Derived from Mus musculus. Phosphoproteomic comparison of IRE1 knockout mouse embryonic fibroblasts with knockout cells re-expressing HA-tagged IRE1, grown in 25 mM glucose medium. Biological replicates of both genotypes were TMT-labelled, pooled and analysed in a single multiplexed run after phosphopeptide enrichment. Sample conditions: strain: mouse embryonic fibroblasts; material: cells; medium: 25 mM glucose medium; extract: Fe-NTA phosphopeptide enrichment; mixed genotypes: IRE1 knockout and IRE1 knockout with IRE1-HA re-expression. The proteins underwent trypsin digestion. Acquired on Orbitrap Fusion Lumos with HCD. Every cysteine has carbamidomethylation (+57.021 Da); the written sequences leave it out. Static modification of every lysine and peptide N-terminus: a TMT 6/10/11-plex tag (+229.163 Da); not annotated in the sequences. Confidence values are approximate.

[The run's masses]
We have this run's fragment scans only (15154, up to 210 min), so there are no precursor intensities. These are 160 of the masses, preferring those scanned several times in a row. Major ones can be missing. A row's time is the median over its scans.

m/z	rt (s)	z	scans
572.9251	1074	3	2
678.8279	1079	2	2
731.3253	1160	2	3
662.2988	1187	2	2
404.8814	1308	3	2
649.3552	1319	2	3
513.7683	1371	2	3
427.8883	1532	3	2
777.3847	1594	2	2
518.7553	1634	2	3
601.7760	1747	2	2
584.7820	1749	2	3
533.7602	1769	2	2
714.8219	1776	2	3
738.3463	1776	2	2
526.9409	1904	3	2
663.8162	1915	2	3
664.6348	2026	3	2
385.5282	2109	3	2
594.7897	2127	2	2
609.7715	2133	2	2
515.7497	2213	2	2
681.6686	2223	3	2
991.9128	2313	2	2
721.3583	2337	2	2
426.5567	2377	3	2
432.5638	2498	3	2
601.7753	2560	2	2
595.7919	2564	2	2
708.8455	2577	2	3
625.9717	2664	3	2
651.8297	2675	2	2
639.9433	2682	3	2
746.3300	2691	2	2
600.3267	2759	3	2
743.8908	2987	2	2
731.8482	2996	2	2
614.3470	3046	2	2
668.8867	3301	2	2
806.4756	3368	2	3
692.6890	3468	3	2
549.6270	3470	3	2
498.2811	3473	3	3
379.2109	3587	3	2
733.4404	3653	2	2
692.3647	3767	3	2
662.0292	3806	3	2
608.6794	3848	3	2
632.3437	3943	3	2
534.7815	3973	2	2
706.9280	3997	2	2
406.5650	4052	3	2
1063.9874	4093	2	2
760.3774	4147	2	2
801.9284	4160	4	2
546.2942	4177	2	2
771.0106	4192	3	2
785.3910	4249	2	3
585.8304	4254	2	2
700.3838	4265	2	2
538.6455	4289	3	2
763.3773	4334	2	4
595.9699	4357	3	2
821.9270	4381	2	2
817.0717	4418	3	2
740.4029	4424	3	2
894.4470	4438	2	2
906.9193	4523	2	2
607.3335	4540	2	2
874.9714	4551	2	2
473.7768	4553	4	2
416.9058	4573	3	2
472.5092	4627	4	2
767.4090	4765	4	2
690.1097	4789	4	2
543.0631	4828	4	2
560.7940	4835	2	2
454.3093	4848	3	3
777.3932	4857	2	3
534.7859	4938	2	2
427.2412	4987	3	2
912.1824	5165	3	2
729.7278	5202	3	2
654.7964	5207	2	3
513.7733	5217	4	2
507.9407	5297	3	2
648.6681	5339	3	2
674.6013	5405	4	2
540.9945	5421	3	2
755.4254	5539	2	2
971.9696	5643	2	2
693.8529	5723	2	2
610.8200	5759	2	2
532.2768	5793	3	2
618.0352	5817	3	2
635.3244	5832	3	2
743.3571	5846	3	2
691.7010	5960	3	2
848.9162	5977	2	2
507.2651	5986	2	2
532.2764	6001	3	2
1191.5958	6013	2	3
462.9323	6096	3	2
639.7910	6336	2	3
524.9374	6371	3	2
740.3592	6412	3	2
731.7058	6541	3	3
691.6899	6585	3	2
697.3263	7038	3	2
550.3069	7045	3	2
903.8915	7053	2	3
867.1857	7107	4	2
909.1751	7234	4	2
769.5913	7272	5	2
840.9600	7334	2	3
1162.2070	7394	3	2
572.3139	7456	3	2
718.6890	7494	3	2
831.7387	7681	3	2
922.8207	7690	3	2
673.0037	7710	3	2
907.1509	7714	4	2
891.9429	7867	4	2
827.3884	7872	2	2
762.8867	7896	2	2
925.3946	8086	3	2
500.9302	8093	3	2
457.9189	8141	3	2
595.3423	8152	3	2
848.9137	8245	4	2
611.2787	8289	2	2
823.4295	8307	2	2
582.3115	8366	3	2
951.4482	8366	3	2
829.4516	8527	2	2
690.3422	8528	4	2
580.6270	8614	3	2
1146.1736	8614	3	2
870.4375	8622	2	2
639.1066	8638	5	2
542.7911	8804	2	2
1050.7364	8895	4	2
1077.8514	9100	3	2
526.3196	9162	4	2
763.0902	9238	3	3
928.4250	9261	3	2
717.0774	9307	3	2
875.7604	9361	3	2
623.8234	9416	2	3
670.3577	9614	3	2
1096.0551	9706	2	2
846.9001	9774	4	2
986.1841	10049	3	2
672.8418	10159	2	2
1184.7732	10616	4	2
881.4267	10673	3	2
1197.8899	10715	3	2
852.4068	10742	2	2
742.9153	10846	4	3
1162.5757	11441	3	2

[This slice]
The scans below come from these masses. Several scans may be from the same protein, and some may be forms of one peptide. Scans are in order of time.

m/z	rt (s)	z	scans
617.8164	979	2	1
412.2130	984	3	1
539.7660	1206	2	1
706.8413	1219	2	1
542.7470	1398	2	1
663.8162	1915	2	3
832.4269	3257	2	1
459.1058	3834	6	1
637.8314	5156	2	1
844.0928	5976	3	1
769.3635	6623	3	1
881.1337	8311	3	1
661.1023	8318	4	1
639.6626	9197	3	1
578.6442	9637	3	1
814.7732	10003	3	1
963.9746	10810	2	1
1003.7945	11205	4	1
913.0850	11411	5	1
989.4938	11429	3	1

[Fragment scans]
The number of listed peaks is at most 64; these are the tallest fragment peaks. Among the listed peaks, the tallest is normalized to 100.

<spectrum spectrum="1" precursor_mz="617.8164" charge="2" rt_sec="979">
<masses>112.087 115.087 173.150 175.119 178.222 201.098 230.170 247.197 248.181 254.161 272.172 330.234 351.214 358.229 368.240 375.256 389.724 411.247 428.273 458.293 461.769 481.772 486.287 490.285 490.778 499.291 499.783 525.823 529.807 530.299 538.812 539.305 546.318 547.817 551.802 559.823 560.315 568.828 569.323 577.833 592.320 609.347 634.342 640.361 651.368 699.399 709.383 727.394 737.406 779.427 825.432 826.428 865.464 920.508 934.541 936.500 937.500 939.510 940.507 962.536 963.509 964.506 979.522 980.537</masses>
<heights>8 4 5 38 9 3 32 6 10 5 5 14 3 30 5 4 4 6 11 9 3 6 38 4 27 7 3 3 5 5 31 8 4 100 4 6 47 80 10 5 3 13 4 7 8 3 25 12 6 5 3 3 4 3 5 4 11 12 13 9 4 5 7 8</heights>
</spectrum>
Peak annotations: [(175.119, "y1 +R"), (428.273, "y3 +PR"), (358.229, "b1 +Q"), (486.287, "b2 +Q"), (640.361, "b4 +PG"), (411.247, "y3-17"), (651.368, "y6-98"), (779.427, "y7-98"), (709.383, "b5-98"), (962.536, "b7-98"), (481.772, "b7-98(2+)"), (330.234, "a1"), (458.293, "a2"), (568.828, "prec-98(2+)"), (112.087, "R-17 immonium"), (230.170, "whole tag")]
Sequence: QQPGS[Phospho]PRR - high

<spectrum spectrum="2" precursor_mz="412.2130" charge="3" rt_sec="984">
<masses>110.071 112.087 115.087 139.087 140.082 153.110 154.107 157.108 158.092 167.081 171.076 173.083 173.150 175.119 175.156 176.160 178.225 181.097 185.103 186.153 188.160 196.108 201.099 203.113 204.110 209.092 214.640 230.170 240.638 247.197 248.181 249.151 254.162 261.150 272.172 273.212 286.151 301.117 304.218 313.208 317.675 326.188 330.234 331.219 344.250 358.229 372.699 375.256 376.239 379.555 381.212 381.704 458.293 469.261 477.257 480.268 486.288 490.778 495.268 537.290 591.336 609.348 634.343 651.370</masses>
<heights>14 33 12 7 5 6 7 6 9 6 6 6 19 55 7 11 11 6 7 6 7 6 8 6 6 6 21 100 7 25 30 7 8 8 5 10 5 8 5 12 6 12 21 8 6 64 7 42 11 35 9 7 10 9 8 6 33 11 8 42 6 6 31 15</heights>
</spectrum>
Same neutral mass as scan 1, in a different charge state and at about the same time. The peaks in common include that scan's b1, b2 and y1.
Peak annotations: [(175.119, "y1 +R"), (331.219, "y2 +R"), (214.640, "y3(2+) +P"), (358.229, "b1 +Q"), (486.288, "b2 +Q"), (157.108, "y1-18"), (158.092, "y1-17"), (313.208, "y2-18"), (249.151, "y4-98(2+)"), (651.370, "y6-98"), (326.188, "y6-98(2+)"), (469.261, "b2-17"), (330.234, "a1"), (458.293, "a2"), (379.555, "prec-98(3+)"), (112.087, "R-17 immonium"), (230.170, "whole tag")]
Sequence: QQPGS[Phospho]PRR - high

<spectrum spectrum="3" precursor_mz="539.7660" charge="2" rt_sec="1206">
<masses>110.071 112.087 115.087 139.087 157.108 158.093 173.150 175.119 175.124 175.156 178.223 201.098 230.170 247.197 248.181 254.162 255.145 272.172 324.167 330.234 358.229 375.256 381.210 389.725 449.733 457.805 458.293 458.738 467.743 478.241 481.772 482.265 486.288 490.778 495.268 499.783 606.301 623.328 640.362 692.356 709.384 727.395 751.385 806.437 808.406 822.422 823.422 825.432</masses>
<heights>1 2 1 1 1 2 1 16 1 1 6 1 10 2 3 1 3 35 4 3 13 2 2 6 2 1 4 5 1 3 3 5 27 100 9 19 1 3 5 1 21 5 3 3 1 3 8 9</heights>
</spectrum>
Against scan 2, the neutral mass is about 156.10 Da lighter. Recurring here: that scan's b1, b2 and y1.
Peak annotations: [(175.119, "y1 +R"), (272.172, "y2 +P"), (358.229, "b1 +Q"), (486.288, "b2 +Q"), (640.362, "b4 +PG"), (157.108, "y1-18"), (158.093, "y1-17"), (254.162, "y2-18"), (255.145, "y2-17"), (495.268, "y5-98"), (709.384, "b5-98"), (806.437, "b6-98"), (330.234, "a1"), (458.293, "a2"), (490.778, "prec-98(2+)"), (112.087, "R-17 immonium"), (230.170, "whole tag")]
Sequence: QQPGS[Phospho]PR - high

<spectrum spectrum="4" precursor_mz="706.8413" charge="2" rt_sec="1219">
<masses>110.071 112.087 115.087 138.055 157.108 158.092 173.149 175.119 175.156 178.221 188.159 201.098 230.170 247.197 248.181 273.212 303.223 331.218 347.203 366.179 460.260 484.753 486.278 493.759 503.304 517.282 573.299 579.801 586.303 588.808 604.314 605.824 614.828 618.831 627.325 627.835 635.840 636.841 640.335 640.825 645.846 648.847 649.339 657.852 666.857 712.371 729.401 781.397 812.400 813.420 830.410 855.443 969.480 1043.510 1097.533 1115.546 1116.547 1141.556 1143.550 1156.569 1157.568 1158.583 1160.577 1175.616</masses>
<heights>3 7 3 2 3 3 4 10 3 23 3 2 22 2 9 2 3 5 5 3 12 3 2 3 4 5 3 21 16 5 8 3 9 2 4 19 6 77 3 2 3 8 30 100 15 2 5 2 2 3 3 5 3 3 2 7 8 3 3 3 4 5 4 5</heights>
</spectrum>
Peak annotations: [(175.119, "y1 +R"), (347.203, "y3 +AT"), (503.304, "y4 +R"), (729.401, "y6 +PE"), (331.218, "b1 +T"), (460.260, "b2 +E"), (517.282, "b3 +G"), (157.108, "y1-18"), (158.092, "y1-17"), (486.278, "y4-17"), (712.371, "y6-17"), (855.443, "y8-98"), (586.303, "b4-98"), (812.400, "b6-98"), (484.753, "b7-98(2+)"), (303.223, "a1"), (657.852, "prec-98(2+)"), (112.087, "R-17 immonium"), (230.170, "whole tag")]
Sequence: TEGS[Phospho]PERATR - high

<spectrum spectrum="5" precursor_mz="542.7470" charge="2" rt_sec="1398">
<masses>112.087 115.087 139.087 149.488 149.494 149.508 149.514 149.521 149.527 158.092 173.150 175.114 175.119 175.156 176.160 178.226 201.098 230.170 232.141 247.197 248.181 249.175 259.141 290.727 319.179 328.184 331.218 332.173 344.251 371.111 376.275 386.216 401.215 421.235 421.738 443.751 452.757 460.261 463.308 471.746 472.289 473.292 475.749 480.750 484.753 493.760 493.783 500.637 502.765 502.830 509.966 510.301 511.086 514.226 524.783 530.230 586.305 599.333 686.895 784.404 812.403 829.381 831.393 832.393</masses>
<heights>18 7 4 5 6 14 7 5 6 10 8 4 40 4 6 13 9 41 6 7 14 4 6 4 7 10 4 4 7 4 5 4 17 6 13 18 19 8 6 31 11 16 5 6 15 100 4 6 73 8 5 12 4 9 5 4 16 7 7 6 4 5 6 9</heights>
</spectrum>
Relative to scan 4, this peptide measures about 328.19 Da lighter. Recurring here: scan 4's b1, b2 and y1. Moved by the same mass: that scan's y6 to 401.215 (y3 here).
Peak annotations: [(175.119, "y1 +R"), (401.215, "y3 +PE"), (331.218, "b1 +T"), (460.261, "b2 +E"), (158.092, "y1-17"), (586.305, "b4-98"), (812.403, "b6-98"), (493.760, "prec-98(2+)"), (112.087, "R-17 immonium"), (230.170, "whole tag")]
Sequence: TEGS[Phospho]PER - fairly high

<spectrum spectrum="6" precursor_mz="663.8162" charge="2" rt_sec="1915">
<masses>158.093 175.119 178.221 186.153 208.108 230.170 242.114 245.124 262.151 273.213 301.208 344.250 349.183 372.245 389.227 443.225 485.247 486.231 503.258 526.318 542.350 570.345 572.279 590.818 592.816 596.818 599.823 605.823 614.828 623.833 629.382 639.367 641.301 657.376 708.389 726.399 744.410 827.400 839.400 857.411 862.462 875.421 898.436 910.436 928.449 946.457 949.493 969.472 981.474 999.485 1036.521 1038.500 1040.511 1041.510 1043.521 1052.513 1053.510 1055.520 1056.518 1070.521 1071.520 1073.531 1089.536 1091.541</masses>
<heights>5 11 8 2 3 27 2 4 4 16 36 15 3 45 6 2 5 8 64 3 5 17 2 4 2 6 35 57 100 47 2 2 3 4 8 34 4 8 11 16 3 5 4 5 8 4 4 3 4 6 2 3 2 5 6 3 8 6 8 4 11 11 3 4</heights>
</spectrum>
Peak annotations: [(175.119, "y1 +R"), (262.151, "y2 +S"), (349.183, "y3 +S"), (503.258, "y5 +PG"), (301.208, "b1 +A"), (372.245, "b2 +A"), (570.345, "b4 +PT"), (657.376, "b5 +S"), (158.093, "y1-17"), (245.124, "y2-17"), (485.247, "y5-18"), (486.231, "y5-17"), (572.279, "y6-98"), (857.411, "y9-98"), (928.449, "y10-98"), (639.367, "b5-18"), (726.399, "b6-98"), (273.213, "a1"), (344.250, "a2"), (542.350, "a4"), (629.382, "a5"), (614.828, "prec-98(2+)"), (242.114, "internal PGS"), (230.170, "whole tag")]
Sequence: AAPTSS[Phospho]PGSSR - high

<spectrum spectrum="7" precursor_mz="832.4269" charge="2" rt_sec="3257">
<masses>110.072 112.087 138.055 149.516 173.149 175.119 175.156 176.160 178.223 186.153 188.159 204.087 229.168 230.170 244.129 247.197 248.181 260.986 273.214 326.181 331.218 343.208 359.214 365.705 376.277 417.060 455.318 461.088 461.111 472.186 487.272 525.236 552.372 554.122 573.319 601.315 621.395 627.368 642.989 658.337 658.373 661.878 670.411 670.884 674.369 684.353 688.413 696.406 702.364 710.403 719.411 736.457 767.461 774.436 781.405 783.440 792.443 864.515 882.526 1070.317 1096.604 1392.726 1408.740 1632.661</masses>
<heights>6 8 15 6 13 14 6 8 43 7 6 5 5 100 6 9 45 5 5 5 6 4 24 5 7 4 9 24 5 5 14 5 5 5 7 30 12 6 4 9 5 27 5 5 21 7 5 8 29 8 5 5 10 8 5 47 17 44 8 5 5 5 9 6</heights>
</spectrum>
Peak annotations: [(244.129, "y2 +PQ"), (359.214, "b1 +E"), (487.272, "b2 +Q"), (601.315, "b3 +N"), (702.364, "b4 +T"), (627.368, "b7(2+) +PPK"), (670.411, "y4-98"), (767.461, "y5-98"), (864.515, "y6-98"), (684.353, "b4-18"), (781.405, "b5-18"), (661.878, "b8-98(2+)"), (710.403, "b9-98(2+)"), (331.218, "a1"), (573.319, "a3"), (674.369, "a4"), (783.440, "prec-98(2+)"), (552.372, "internal PPK"), (230.170, "whole tag")]
Sequence: EQNTPPKS[Phospho]PQ - high

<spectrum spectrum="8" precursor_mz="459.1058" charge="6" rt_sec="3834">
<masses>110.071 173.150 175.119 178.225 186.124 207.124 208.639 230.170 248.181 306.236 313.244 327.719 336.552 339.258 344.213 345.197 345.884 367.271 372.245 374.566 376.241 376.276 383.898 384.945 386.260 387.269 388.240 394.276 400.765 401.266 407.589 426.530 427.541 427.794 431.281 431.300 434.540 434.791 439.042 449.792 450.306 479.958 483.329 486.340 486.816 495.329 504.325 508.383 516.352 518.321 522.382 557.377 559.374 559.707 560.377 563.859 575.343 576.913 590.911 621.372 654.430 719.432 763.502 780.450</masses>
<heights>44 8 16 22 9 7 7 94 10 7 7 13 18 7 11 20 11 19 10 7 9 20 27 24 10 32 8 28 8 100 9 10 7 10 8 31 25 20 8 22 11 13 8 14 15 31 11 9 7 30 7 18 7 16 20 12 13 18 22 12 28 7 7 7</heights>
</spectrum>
Peak annotations: [(376.276, "y1 +K"), (367.271, "y2(2+) +K"), (431.300, "y3(2+) +Q"), (495.329, "y4(2+) +Q"), (563.859, "y5(2+) +H"), (376.241, "y5(3+)"), (621.372, "y6(2+) +D"), (345.197, "b1 +D"), (401.266, "b3(2+) +VK"), (449.792, "b4(2+) +P"), (518.321, "b5(2+) +H"), (345.884, "b5(3+)"), (575.343, "b6(2+) +N"), (383.898, "b6(3+)"), (486.816, "y4-17(2+)"), (110.071, "H immonium"), (230.170, "whole tag")]
Sequence: DVKPHNVM[Oxidation]IDHQQKK - high

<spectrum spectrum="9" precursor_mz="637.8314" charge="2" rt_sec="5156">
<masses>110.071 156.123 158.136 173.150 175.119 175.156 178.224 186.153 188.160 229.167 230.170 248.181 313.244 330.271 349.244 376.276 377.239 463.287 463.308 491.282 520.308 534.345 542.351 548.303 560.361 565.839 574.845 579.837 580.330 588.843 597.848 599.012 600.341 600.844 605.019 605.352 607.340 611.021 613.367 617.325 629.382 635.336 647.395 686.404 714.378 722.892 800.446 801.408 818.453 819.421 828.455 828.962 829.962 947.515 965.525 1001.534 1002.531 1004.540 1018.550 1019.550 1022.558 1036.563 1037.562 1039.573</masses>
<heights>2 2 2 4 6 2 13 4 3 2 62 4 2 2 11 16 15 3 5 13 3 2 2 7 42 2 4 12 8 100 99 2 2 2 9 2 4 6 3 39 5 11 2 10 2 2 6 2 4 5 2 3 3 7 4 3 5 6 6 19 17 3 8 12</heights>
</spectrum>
Peak annotations: [(376.276, "y1 +K"), (463.308, "y2 +S"), (560.361, "y3 +P"), (377.239, "b1 +F"), (491.282, "b2 +N"), (548.303, "b3 +G"), (542.351, "y3-18"), (629.382, "y4-98"), (686.404, "y5-98"), (800.446, "y6-98"), (617.325, "b4-98"), (714.378, "b5-98"), (801.408, "b6-98"), (349.244, "a1"), (463.287, "a2"), (520.308, "a3"), (588.843, "prec-98(2+)"), (230.170, "whole tag")]
Sequence: FNGS[Phospho]PSK - high

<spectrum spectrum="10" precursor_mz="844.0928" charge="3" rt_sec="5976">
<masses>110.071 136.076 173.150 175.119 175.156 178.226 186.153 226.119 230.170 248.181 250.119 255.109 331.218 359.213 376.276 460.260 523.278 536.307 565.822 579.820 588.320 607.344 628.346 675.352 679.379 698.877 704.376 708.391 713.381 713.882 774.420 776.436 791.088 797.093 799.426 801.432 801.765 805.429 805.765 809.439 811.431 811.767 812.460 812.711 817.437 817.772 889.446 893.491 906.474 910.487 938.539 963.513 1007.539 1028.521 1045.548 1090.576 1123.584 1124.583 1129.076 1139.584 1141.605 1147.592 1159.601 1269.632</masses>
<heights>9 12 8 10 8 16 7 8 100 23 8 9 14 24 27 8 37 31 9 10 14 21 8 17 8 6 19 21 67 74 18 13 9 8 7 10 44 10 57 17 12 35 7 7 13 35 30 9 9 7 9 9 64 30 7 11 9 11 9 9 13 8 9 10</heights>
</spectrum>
Peak annotations: [(376.276, "y1 +K"), (536.307, "y2 +C"), (607.344, "y3 +A"), (708.391, "y4 +T"), (809.439, "y5 +T"), (910.487, "y6 +T"), (1007.539, "y7 +P"), (359.213, "b1 +E"), (460.260, "b2 +T"), (588.320, "b3 +Q"), (675.352, "b4 +S"), (774.420, "b5 +V"), (889.446, "b6 +D"), (1045.548, "b7 +R"), (523.278, "b7(2+)"), (579.820, "b8(2+) +L"), (628.346, "b9(2+) +P"), (1090.576, "y8-98"), (1028.521, "b7-17"), (1141.605, "b8-17"), (713.381, "b11-98(2+)"), (331.218, "a1"), (811.431, "prec-98(3+)"), (230.170, "whole tag"), (713.882, "b11-98(2+) M+1")]
Sequence: ETQSVDRLPST[Phospho]PTTTACK - fairly high; ETQSVDRLPS[Phospho]TPTTTACK - very low
The peaks do not settle the modification site.

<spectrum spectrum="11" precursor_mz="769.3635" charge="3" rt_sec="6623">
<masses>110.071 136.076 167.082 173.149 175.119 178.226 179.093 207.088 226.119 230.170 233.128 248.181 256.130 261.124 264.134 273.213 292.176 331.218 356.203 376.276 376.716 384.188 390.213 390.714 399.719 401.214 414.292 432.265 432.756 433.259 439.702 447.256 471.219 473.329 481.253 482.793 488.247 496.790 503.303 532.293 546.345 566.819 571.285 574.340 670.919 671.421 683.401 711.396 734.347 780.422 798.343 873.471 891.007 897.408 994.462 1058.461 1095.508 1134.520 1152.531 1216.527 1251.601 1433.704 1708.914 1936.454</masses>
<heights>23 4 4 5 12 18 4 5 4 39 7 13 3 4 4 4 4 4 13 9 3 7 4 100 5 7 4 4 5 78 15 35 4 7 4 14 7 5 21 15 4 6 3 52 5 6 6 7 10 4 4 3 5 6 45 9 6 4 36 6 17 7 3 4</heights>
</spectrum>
Peak annotations: [(175.119, "y1 +R"), (401.214, "y3 +PE"), (488.247, "y4 +S"), (798.343, "y6 +YM[Oxidation]"), (1058.461, "y8 +PY"), (1216.527, "y10 +GT"), (331.218, "b1 +T"), (432.265, "b2 +T"), (503.303, "b3 +A"), (574.340, "b4 +A"), (711.396, "b5 +H"), (356.203, "b5(2+)"), (439.702, "b6(2+) +S[Phospho]"), (384.188, "y3-17"), (471.219, "y4-17"), (571.285, "y5-64"), (734.347, "y6-64"), (897.408, "y7-64"), (994.462, "y8-64"), (1095.508, "y9-64"), (1152.531, "y10-64"), (1251.601, "y11-64"), (780.422, "b6-98"), (390.714, "b6-98(2+)"), (447.256, "b7-98(2+)"), (496.790, "b8-98(2+)"), (546.345, "a4"), (683.401, "a5"), (233.128, "internal PY-28"), (256.130, "internal GTP"), (261.124, "internal PY"), (110.071, "H immonium"), (136.076, "Y immonium"), (230.170, "whole tag")]
Sequence: TTAAHS[Phospho]LVGTPYYM[Oxidation]SPER - high

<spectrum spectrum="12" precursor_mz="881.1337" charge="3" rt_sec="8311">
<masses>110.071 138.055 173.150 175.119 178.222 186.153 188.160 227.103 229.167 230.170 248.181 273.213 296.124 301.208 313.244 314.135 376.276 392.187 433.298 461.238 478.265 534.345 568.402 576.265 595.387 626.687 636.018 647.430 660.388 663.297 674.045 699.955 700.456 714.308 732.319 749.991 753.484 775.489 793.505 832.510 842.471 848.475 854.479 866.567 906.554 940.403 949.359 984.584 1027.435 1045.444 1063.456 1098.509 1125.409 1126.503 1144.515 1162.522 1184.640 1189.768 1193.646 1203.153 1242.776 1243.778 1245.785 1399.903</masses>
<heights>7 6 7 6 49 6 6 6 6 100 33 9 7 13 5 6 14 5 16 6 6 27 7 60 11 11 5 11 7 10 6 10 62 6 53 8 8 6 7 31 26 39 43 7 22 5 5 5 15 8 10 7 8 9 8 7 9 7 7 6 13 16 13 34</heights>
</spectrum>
Peak annotations: [(376.276, "y1 +K"), (433.298, "y2 +G"), (534.345, "y3 +T"), (647.430, "y4 +I"), (775.489, "y5 +Q"), (832.510, "y6 +G"), (1189.768, "y7 +K"), (595.387, "y7(2+)"), (1399.903, "y9 +PL"), (700.456, "y9(2+)"), (749.991, "y10(2+) +V"), (793.505, "y11(2+) +S"), (906.554, "y13(2+) +PE"), (301.208, "b1 +A"), (461.238, "b2 +C"), (576.265, "b3 +D"), (663.297, "b4 +S"), (984.584, "y15-98(2+)"), (732.319, "b5-98"), (1045.444, "b8-98"), (1125.409, "b8-18"), (1144.515, "b9-98"), (273.213, "a1"), (848.475, "prec-98(3+)"), (227.103, "internal PE"), (296.124, "internal PES-18"), (314.135, "internal PES"), (568.402, "internal PLK"), (753.484, "internal PLKGQ"), (866.567, "internal PLKGQI"), (230.170, "whole tag")]
Sequence: ACDSS[Phospho]PESVPLKGQITGK - high

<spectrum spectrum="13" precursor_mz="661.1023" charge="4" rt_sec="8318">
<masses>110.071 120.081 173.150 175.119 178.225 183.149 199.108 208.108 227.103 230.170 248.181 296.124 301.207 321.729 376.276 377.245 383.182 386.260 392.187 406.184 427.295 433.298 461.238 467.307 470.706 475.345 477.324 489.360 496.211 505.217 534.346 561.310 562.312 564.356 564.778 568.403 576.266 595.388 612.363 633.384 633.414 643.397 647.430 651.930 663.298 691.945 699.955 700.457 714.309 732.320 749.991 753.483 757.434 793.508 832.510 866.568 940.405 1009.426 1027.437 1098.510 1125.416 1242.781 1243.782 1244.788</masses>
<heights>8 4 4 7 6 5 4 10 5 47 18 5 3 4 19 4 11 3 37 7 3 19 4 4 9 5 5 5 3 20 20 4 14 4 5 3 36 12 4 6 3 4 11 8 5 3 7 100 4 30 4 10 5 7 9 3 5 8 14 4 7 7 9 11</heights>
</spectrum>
Same neutral mass as scan 12, at another charge and at about the same time. Shared peaks include that scan's y2, y3, y4, y6, y7(2+), y9(2+), y10(2+) and y11(2+).
Peak annotations: [(376.276, "y1 +K"), (433.298, "y2 +G"), (534.346, "y3 +T"), (647.430, "y4 +I"), (832.510, "y6 +GQ"), (595.388, "y7(2+) +K"), (651.930, "y8(2+) +L"), (700.457, "y9(2+) +P"), (467.307, "y9(3+)"), (749.991, "y10(2+) +V"), (793.508, "y11(2+) +S"), (301.207, "b1 +A"), (461.238, "b2 +C"), (576.266, "b3 +D"), (663.298, "b4 +S"), (691.945, "y9-17(2+)"), (732.320, "b5-98"), (1125.416, "b8-18"), (199.108, "internal PE-28"), (227.103, "internal PE"), (568.403, "internal PLK"), (753.483, "internal PLKGQ"), (866.568, "internal PLKGQI"), (230.170, "whole tag")]
Sequence: ACDSS[Phospho]PESVPLKGQITGK - high

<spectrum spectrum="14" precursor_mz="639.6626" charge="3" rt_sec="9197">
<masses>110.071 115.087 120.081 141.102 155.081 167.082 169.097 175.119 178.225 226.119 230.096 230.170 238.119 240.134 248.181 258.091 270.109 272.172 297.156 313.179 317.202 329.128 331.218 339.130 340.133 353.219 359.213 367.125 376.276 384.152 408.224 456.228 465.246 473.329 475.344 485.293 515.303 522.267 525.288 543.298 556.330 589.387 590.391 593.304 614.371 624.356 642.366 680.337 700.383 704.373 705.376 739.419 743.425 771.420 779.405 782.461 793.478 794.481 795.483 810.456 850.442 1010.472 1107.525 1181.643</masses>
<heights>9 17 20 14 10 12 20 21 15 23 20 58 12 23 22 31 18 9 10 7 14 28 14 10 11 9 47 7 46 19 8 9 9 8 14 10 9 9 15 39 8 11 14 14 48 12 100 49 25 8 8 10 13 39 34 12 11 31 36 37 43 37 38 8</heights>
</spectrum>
Peak annotations: [(175.119, "y1 +R"), (226.119, "y3(2+) +FE"), (522.267, "y4 +A"), (593.304, "y5 +A"), (297.156, "y5(2+)"), (680.337, "y6 +S"), (779.405, "y7 +V"), (850.442, "y8 +A"), (1010.472, "y9 +C"), (1107.525, "y10 +P"), (359.213, "b1 +E"), (543.298, "b3 +PS"), (642.366, "b4 +V"), (739.419, "b5 +P"), (810.456, "b6 +A"), (525.288, "b3-18"), (624.356, "b4-18"), (331.218, "a1"), (515.303, "a3"), (614.371, "a4"), (782.461, "a6"), (141.102, "internal PA-28"), (169.097, "internal PA"), (230.096, "internal PC-28"), (258.091, "internal PC"), (329.128, "internal APC"), (120.081, "F immonium"), (230.170, "whole tag")]
Sequence: EPSVPAPCAVSAAFER - high

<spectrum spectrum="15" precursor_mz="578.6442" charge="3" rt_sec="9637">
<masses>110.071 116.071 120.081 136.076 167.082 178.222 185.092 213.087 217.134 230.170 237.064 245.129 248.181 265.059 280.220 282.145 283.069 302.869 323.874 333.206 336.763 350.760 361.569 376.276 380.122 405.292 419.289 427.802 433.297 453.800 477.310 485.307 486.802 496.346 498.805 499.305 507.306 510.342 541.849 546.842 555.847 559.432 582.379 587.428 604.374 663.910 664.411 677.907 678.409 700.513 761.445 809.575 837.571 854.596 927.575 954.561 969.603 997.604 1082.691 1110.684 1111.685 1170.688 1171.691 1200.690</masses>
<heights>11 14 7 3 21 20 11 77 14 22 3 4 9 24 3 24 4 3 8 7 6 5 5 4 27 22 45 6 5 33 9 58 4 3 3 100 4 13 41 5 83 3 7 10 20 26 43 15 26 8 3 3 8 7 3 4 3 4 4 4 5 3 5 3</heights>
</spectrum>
Peak annotations: [(116.071, "y1 +P"), (283.069, "y2 +S[Phospho]"), (380.122, "y3 +P"), (587.428, "b1 +K"), (700.513, "b2 +L"), (350.760, "b2(2+)"), (837.571, "b3 +H"), (419.289, "b3(2+)"), (997.604, "b4 +C"), (499.305, "b4(2+)"), (1110.684, "b5 +L"), (555.847, "b5(2+)"), (604.374, "b6(2+) +P"), (677.907, "b7(2+) +F"), (185.092, "y2-98"), (265.059, "y2-18"), (282.145, "y3-98"), (546.842, "b5-18(2+)"), (559.432, "a1"), (809.575, "a3"), (969.603, "a4"), (1082.691, "a5"), (217.134, "internal PF-28"), (245.129, "internal PF"), (110.071, "H immonium"), (120.081, "F immonium"), (230.170, "whole tag"), (1111.685, "b5 M+1")]
Sequence: KLHCLPFPS[Phospho]P - high

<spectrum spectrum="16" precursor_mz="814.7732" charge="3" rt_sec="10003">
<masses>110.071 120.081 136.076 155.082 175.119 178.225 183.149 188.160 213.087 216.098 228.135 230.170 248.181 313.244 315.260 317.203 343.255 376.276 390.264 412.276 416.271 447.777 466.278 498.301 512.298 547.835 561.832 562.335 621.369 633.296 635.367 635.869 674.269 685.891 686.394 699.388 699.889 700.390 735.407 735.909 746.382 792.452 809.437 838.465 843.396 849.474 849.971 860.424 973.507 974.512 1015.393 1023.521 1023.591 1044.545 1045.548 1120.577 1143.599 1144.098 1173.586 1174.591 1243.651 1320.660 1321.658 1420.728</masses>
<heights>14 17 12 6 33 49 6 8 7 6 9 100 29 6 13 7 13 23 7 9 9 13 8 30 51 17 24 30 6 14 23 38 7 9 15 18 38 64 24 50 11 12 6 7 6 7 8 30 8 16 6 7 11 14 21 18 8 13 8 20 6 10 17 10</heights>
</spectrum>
Peak annotations: [(175.119, "y1 +R"), (633.296, "y5"), (746.382, "y6 +I"), (860.424, "y7 +N"), (973.507, "y8 +I"), (1044.545, "y9 +A"), (1173.586, "y10 +E"), (1320.660, "y11 +F"), (447.777, "b4(2+)"), (1023.591, "b5 +E"), (512.298, "b5(2+)"), (561.832, "b6(2+) +V"), (635.367, "b7(2+) +F"), (699.889, "b8(2+) +E"), (735.407, "b9(2+) +A"), (843.396, "y7-17"), (120.081, "F immonium"), (136.076, "Y immonium"), (230.170, "whole tag"), (562.335, "b6(2+) M+1"), (700.390, "b8(2+) M+1")]
Sequence: GKYSEVFEAINITNNER - high

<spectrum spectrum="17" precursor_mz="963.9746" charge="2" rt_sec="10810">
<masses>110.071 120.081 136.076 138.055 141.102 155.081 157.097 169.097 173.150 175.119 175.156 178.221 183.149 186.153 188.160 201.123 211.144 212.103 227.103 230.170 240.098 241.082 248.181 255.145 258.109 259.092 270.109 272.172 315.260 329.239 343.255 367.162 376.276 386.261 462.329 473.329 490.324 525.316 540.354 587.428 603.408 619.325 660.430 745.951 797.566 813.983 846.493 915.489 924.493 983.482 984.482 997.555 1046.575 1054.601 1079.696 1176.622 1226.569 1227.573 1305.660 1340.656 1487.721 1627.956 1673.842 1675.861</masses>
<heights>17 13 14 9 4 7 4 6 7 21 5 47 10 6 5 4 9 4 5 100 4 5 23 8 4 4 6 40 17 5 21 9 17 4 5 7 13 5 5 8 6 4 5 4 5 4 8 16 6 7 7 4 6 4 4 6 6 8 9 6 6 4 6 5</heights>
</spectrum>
Peak annotations: [(175.119, "y1 +R"), (272.172, "y2 +P"), (343.255, "b1 +I"), (490.324, "b2 +F"), (603.408, "b3 +L"), (660.430, "b4 +G"), (846.493, "b6 +AD"), (1046.575, "b8 +AE"), (255.145, "y2-17"), (525.316, "y5-98"), (983.482, "y9-98"), (1226.569, "y12-98"), (315.260, "a1"), (462.329, "a2"), (258.109, "internal ADA"), (120.081, "F immonium"), (230.170, "whole tag"), (984.482, "y9-98 M+1"), (1227.573, "y12-98 M+1")]
Sequence: IFLGADAEEEIGT[Phospho]PR - high

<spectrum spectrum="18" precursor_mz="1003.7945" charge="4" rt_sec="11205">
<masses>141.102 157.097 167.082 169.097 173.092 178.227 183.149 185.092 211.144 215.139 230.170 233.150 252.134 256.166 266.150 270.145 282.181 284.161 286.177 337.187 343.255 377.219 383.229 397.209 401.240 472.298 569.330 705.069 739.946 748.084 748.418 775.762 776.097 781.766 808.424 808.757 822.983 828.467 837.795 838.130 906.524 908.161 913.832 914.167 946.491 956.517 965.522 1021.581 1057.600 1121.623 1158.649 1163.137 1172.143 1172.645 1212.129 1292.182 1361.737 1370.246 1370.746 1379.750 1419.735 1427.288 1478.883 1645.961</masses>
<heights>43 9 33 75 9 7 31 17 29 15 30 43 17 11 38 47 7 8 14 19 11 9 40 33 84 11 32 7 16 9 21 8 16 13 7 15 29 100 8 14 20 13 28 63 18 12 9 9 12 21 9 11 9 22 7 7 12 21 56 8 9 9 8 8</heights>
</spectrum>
Peak annotations: [(233.150, "y2 +TL"), (401.240, "y4 +PA"), (569.330, "y6 +PA"), (343.255, "b1 +L"), (472.298, "b2 +E"), (828.467, "b5 +QLD"), (965.522, "b6 +H"), (1121.623, "b7 +R"), (1478.883, "b8 +K"), (739.946, "b8(2+)"), (946.491, "b21(3+)"), (215.139, "y2-18"), (286.177, "y3-18"), (383.229, "y4-18"), (822.983, "b10-98(2+)"), (1021.581, "b14-98(2+)"), (1172.143, "b17-98(2+)"), (1212.129, "b17-18(2+)"), (1370.246, "b21-98(2+)"), (252.134, "internal TPA-18"), (266.150, "internal PAP"), (270.145, "internal TPA"), (282.181, "internal PAL"), (284.161, "internal PSV"), (337.187, "internal PAPA"), (397.209, "internal PALD"), (230.170, "whole tag"), (1172.645, "b17-98(2+) M+1"), (1370.746, "b21-98(2+) M+1")]
Sequence: LEQLDHRKPS[Phospho]PTQAAETPALDLPLPSVPAPATL - fairly high

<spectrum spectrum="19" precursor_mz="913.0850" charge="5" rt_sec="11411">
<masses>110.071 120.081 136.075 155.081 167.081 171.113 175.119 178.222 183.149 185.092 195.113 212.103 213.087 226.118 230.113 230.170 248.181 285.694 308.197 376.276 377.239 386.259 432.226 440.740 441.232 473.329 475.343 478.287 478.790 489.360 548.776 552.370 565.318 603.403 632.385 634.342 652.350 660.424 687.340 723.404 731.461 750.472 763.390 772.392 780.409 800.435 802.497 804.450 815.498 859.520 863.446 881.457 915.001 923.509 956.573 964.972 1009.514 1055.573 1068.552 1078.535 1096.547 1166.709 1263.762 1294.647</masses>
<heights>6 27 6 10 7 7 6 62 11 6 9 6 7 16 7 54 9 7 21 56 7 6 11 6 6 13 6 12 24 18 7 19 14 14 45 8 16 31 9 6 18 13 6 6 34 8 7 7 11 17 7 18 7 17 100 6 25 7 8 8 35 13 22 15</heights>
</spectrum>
Peak annotations: [(376.276, "y1 +K"), (489.360, "y2 +L"), (603.403, "y3 +N"), (660.424, "y4 +G"), (731.461, "y5 +A"), (802.497, "y6 +A"), (859.520, "y7 +G"), (956.573, "y8 +P"), (478.790, "y8(2+)"), (1166.709, "y10 +PL"), (1263.762, "y11 +P"), (632.385, "y11(2+)"), (377.239, "b1 +F"), (478.287, "b2 +T"), (565.318, "b3 +S"), (652.350, "b4 +S"), (780.409, "b5 +Q"), (881.457, "b6 +T"), (1009.514, "b7 +Q"), (1096.547, "b8 +S"), (1294.647, "b10 +PT"), (923.509, "b13(2+) +PPK"), (634.342, "b4-18"), (863.446, "b6-18"), (1078.535, "b8-18"), (915.001, "b13-17(2+)"), (1068.552, "a8"), (155.081, "internal PG"), (167.081, "internal SP-18"), (171.113, "internal LG"), (185.092, "internal SP"), (195.113, "internal PP"), (212.103, "internal QT-18"), (226.118, "internal PGA"), (230.113, "internal QT"), (308.197, "internal PPL"), (552.370, "internal PPK"), (750.472, "internal PTPPK"), (120.081, "F immonium"), (230.170, "whole tag")]
Sequence: FTSSQTQSPTPPKPPS[Phospho]PSFELGLSNFPPLPGAAGNLK - medium; FTSSQTQSPTPPKPPSPS[Phospho]FELGLSNFPPLPGAAGNLK - very low; FTSSQTQSPTPPKPPSPSFELGLS[Phospho]NFPPLPGAAGNLK - very low
The peaks do not settle the modification site.

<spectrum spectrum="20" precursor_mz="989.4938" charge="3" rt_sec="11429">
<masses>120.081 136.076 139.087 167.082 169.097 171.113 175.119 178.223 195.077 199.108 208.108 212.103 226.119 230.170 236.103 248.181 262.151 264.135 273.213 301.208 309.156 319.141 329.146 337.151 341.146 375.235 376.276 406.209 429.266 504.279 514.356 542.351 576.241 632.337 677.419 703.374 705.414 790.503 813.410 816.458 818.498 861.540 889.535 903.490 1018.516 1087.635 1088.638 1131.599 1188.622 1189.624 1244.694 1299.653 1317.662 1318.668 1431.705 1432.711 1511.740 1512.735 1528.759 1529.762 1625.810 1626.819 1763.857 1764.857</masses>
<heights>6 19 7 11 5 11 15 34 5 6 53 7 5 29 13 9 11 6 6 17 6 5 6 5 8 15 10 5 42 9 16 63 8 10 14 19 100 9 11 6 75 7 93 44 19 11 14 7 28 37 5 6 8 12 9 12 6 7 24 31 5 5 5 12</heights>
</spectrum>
Peak annotations: [(175.119, "y1 +R"), (262.151, "y2 +S"), (375.235, "y3 +L"), (504.279, "y4 +E"), (632.337, "y5 +Q"), (703.374, "y6 +A"), (816.458, "y7 +L"), (903.490, "y8 +S"), (1018.516, "y9 +D"), (1131.599, "y10 +L"), (1188.622, "y11 +G"), (1317.662, "y12 +E"), (1431.705, "y13 +N"), (1528.759, "y14 +P"), (1625.810, "y15 +P"), (813.410, "y15(2+)"), (301.208, "b1 +A"), (429.266, "b2 +Q"), (542.351, "b3 +L"), (705.414, "b4 +Y"), (818.498, "b5 +L"), (889.535, "b6 +A"), (1087.635, "b8 +PT"), (1299.653, "y12-18"), (1511.740, "y14-17"), (273.213, "a1"), (514.356, "a3"), (677.419, "a4"), (790.503, "a5"), (861.540, "a6"), (169.097, "internal AP"), (171.113, "internal GL"), (199.108, "internal PT"), (212.103, "internal PN"), (309.156, "internal PPN"), (329.146, "internal AQE"), (341.146, "internal PNE"), (136.076, "Y immonium"), (230.170, "whole tag"), (1088.638, "b8 M+1"), (1189.624, "y11 M+1"), (1318.668, "y12 M+1"), (1432.711, "y13 M+1"), (1512.735, "y14-17 M+1"), (1529.762, "y14 M+1"), (1626.819, "y15 M+1")]
Sequence: AQLYLAPTSS[Phospho]PPNEGLDSLAQELSR - fairly high; AQLYLAPTS[Phospho]SPPNEGLDSLAQELSR - very low
The peaks do not settle the modification site.

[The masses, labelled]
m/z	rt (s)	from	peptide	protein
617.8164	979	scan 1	QQPGS[Phospho]PRR	Rbl1
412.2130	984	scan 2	QQPGS[Phospho]PRR	Rbl1
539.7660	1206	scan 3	QQPGS[Phospho]PR	Rbl1
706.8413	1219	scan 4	TEGS[Phospho]PERATR	Mlh1
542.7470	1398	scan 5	TEGS[Phospho]PER	Mlh1
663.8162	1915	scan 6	AAPTSS[Phospho]PGSSR	Mlh1
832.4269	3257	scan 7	EQNTPPKS[Phospho]PQ	Larp4b
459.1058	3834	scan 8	DVKPHNVM[Oxidation]IDHQQKK	Csnk2a2
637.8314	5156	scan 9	FNGS[Phospho]PSK	Rbl1
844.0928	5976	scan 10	ETQSVDRLPST[Phospho]PTTTACK (site uncertain)	Larp4b
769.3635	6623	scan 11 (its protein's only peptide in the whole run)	TTAAHS[Phospho]LVGTPYYM[Oxidation]SPER	Nek6 (or a close relative) (rests on one peptide)
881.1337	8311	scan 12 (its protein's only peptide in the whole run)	ACDSS[Phospho]PESVPLKGQITGK	Lrig1 (rests on one peptide)
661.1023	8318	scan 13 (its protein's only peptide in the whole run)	ACDSS[Phospho]PESVPLKGQITGK	Lrig1 (rests on one peptide)
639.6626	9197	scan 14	EPSVPAPCAVSAAFER	Larp4b
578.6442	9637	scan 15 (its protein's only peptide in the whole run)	KLHCLPFPS[Phospho]P	Mreg (rests on one peptide)
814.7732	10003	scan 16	GKYSEVFEAINITNNER	Csnk2a2
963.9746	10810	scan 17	IFLGADAEEEIGT[Phospho]PR	Rbl1
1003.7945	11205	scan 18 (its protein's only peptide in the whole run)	LEQLDHRKPS[Phospho]PTQAAETPALDLPLPSVPAPATL	Nelfb (rests on one peptide)
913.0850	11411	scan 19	FTSSQTQSPTPPKPPS[Phospho]PSFELGLSNFPPLPGAAGNLK (site uncertain)	Larp4b
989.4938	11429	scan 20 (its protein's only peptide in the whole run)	AQLYLAPTSS[Phospho]PPNEGLDSLAQELSR (site uncertain)	Cntrob (rests on one peptide)

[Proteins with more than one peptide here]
- Scans 1, 2, 3, 9 and 17: 4 peptides of Retinoblastoma-like protein 1 (Rbl1, Q64701). These scans cover residues 320-334, 966-973 and 1001-1007 of its 1063 residues.
- Scans 4, 5 and 6: 3 peptides of DNA mismatch repair protein Mlh1 (Mlh1, Q9JK91). These scans cover residues 419-428 and 464-474 of its 760 residues.
- Scans 7, 10, 14 and 19: 4 peptides of La-related protein 4B (Larp4b, Q6A0A2). These scans cover residues 511-547, 585-600, 619-636 and 732-741 of its 741 residues.
- Scans 8 and 16: 2 peptides of Casein kinase II subunit alpha' (Csnk2a2, O54833). These scans cover residues 49-65 and 157-171 of its 350 residues.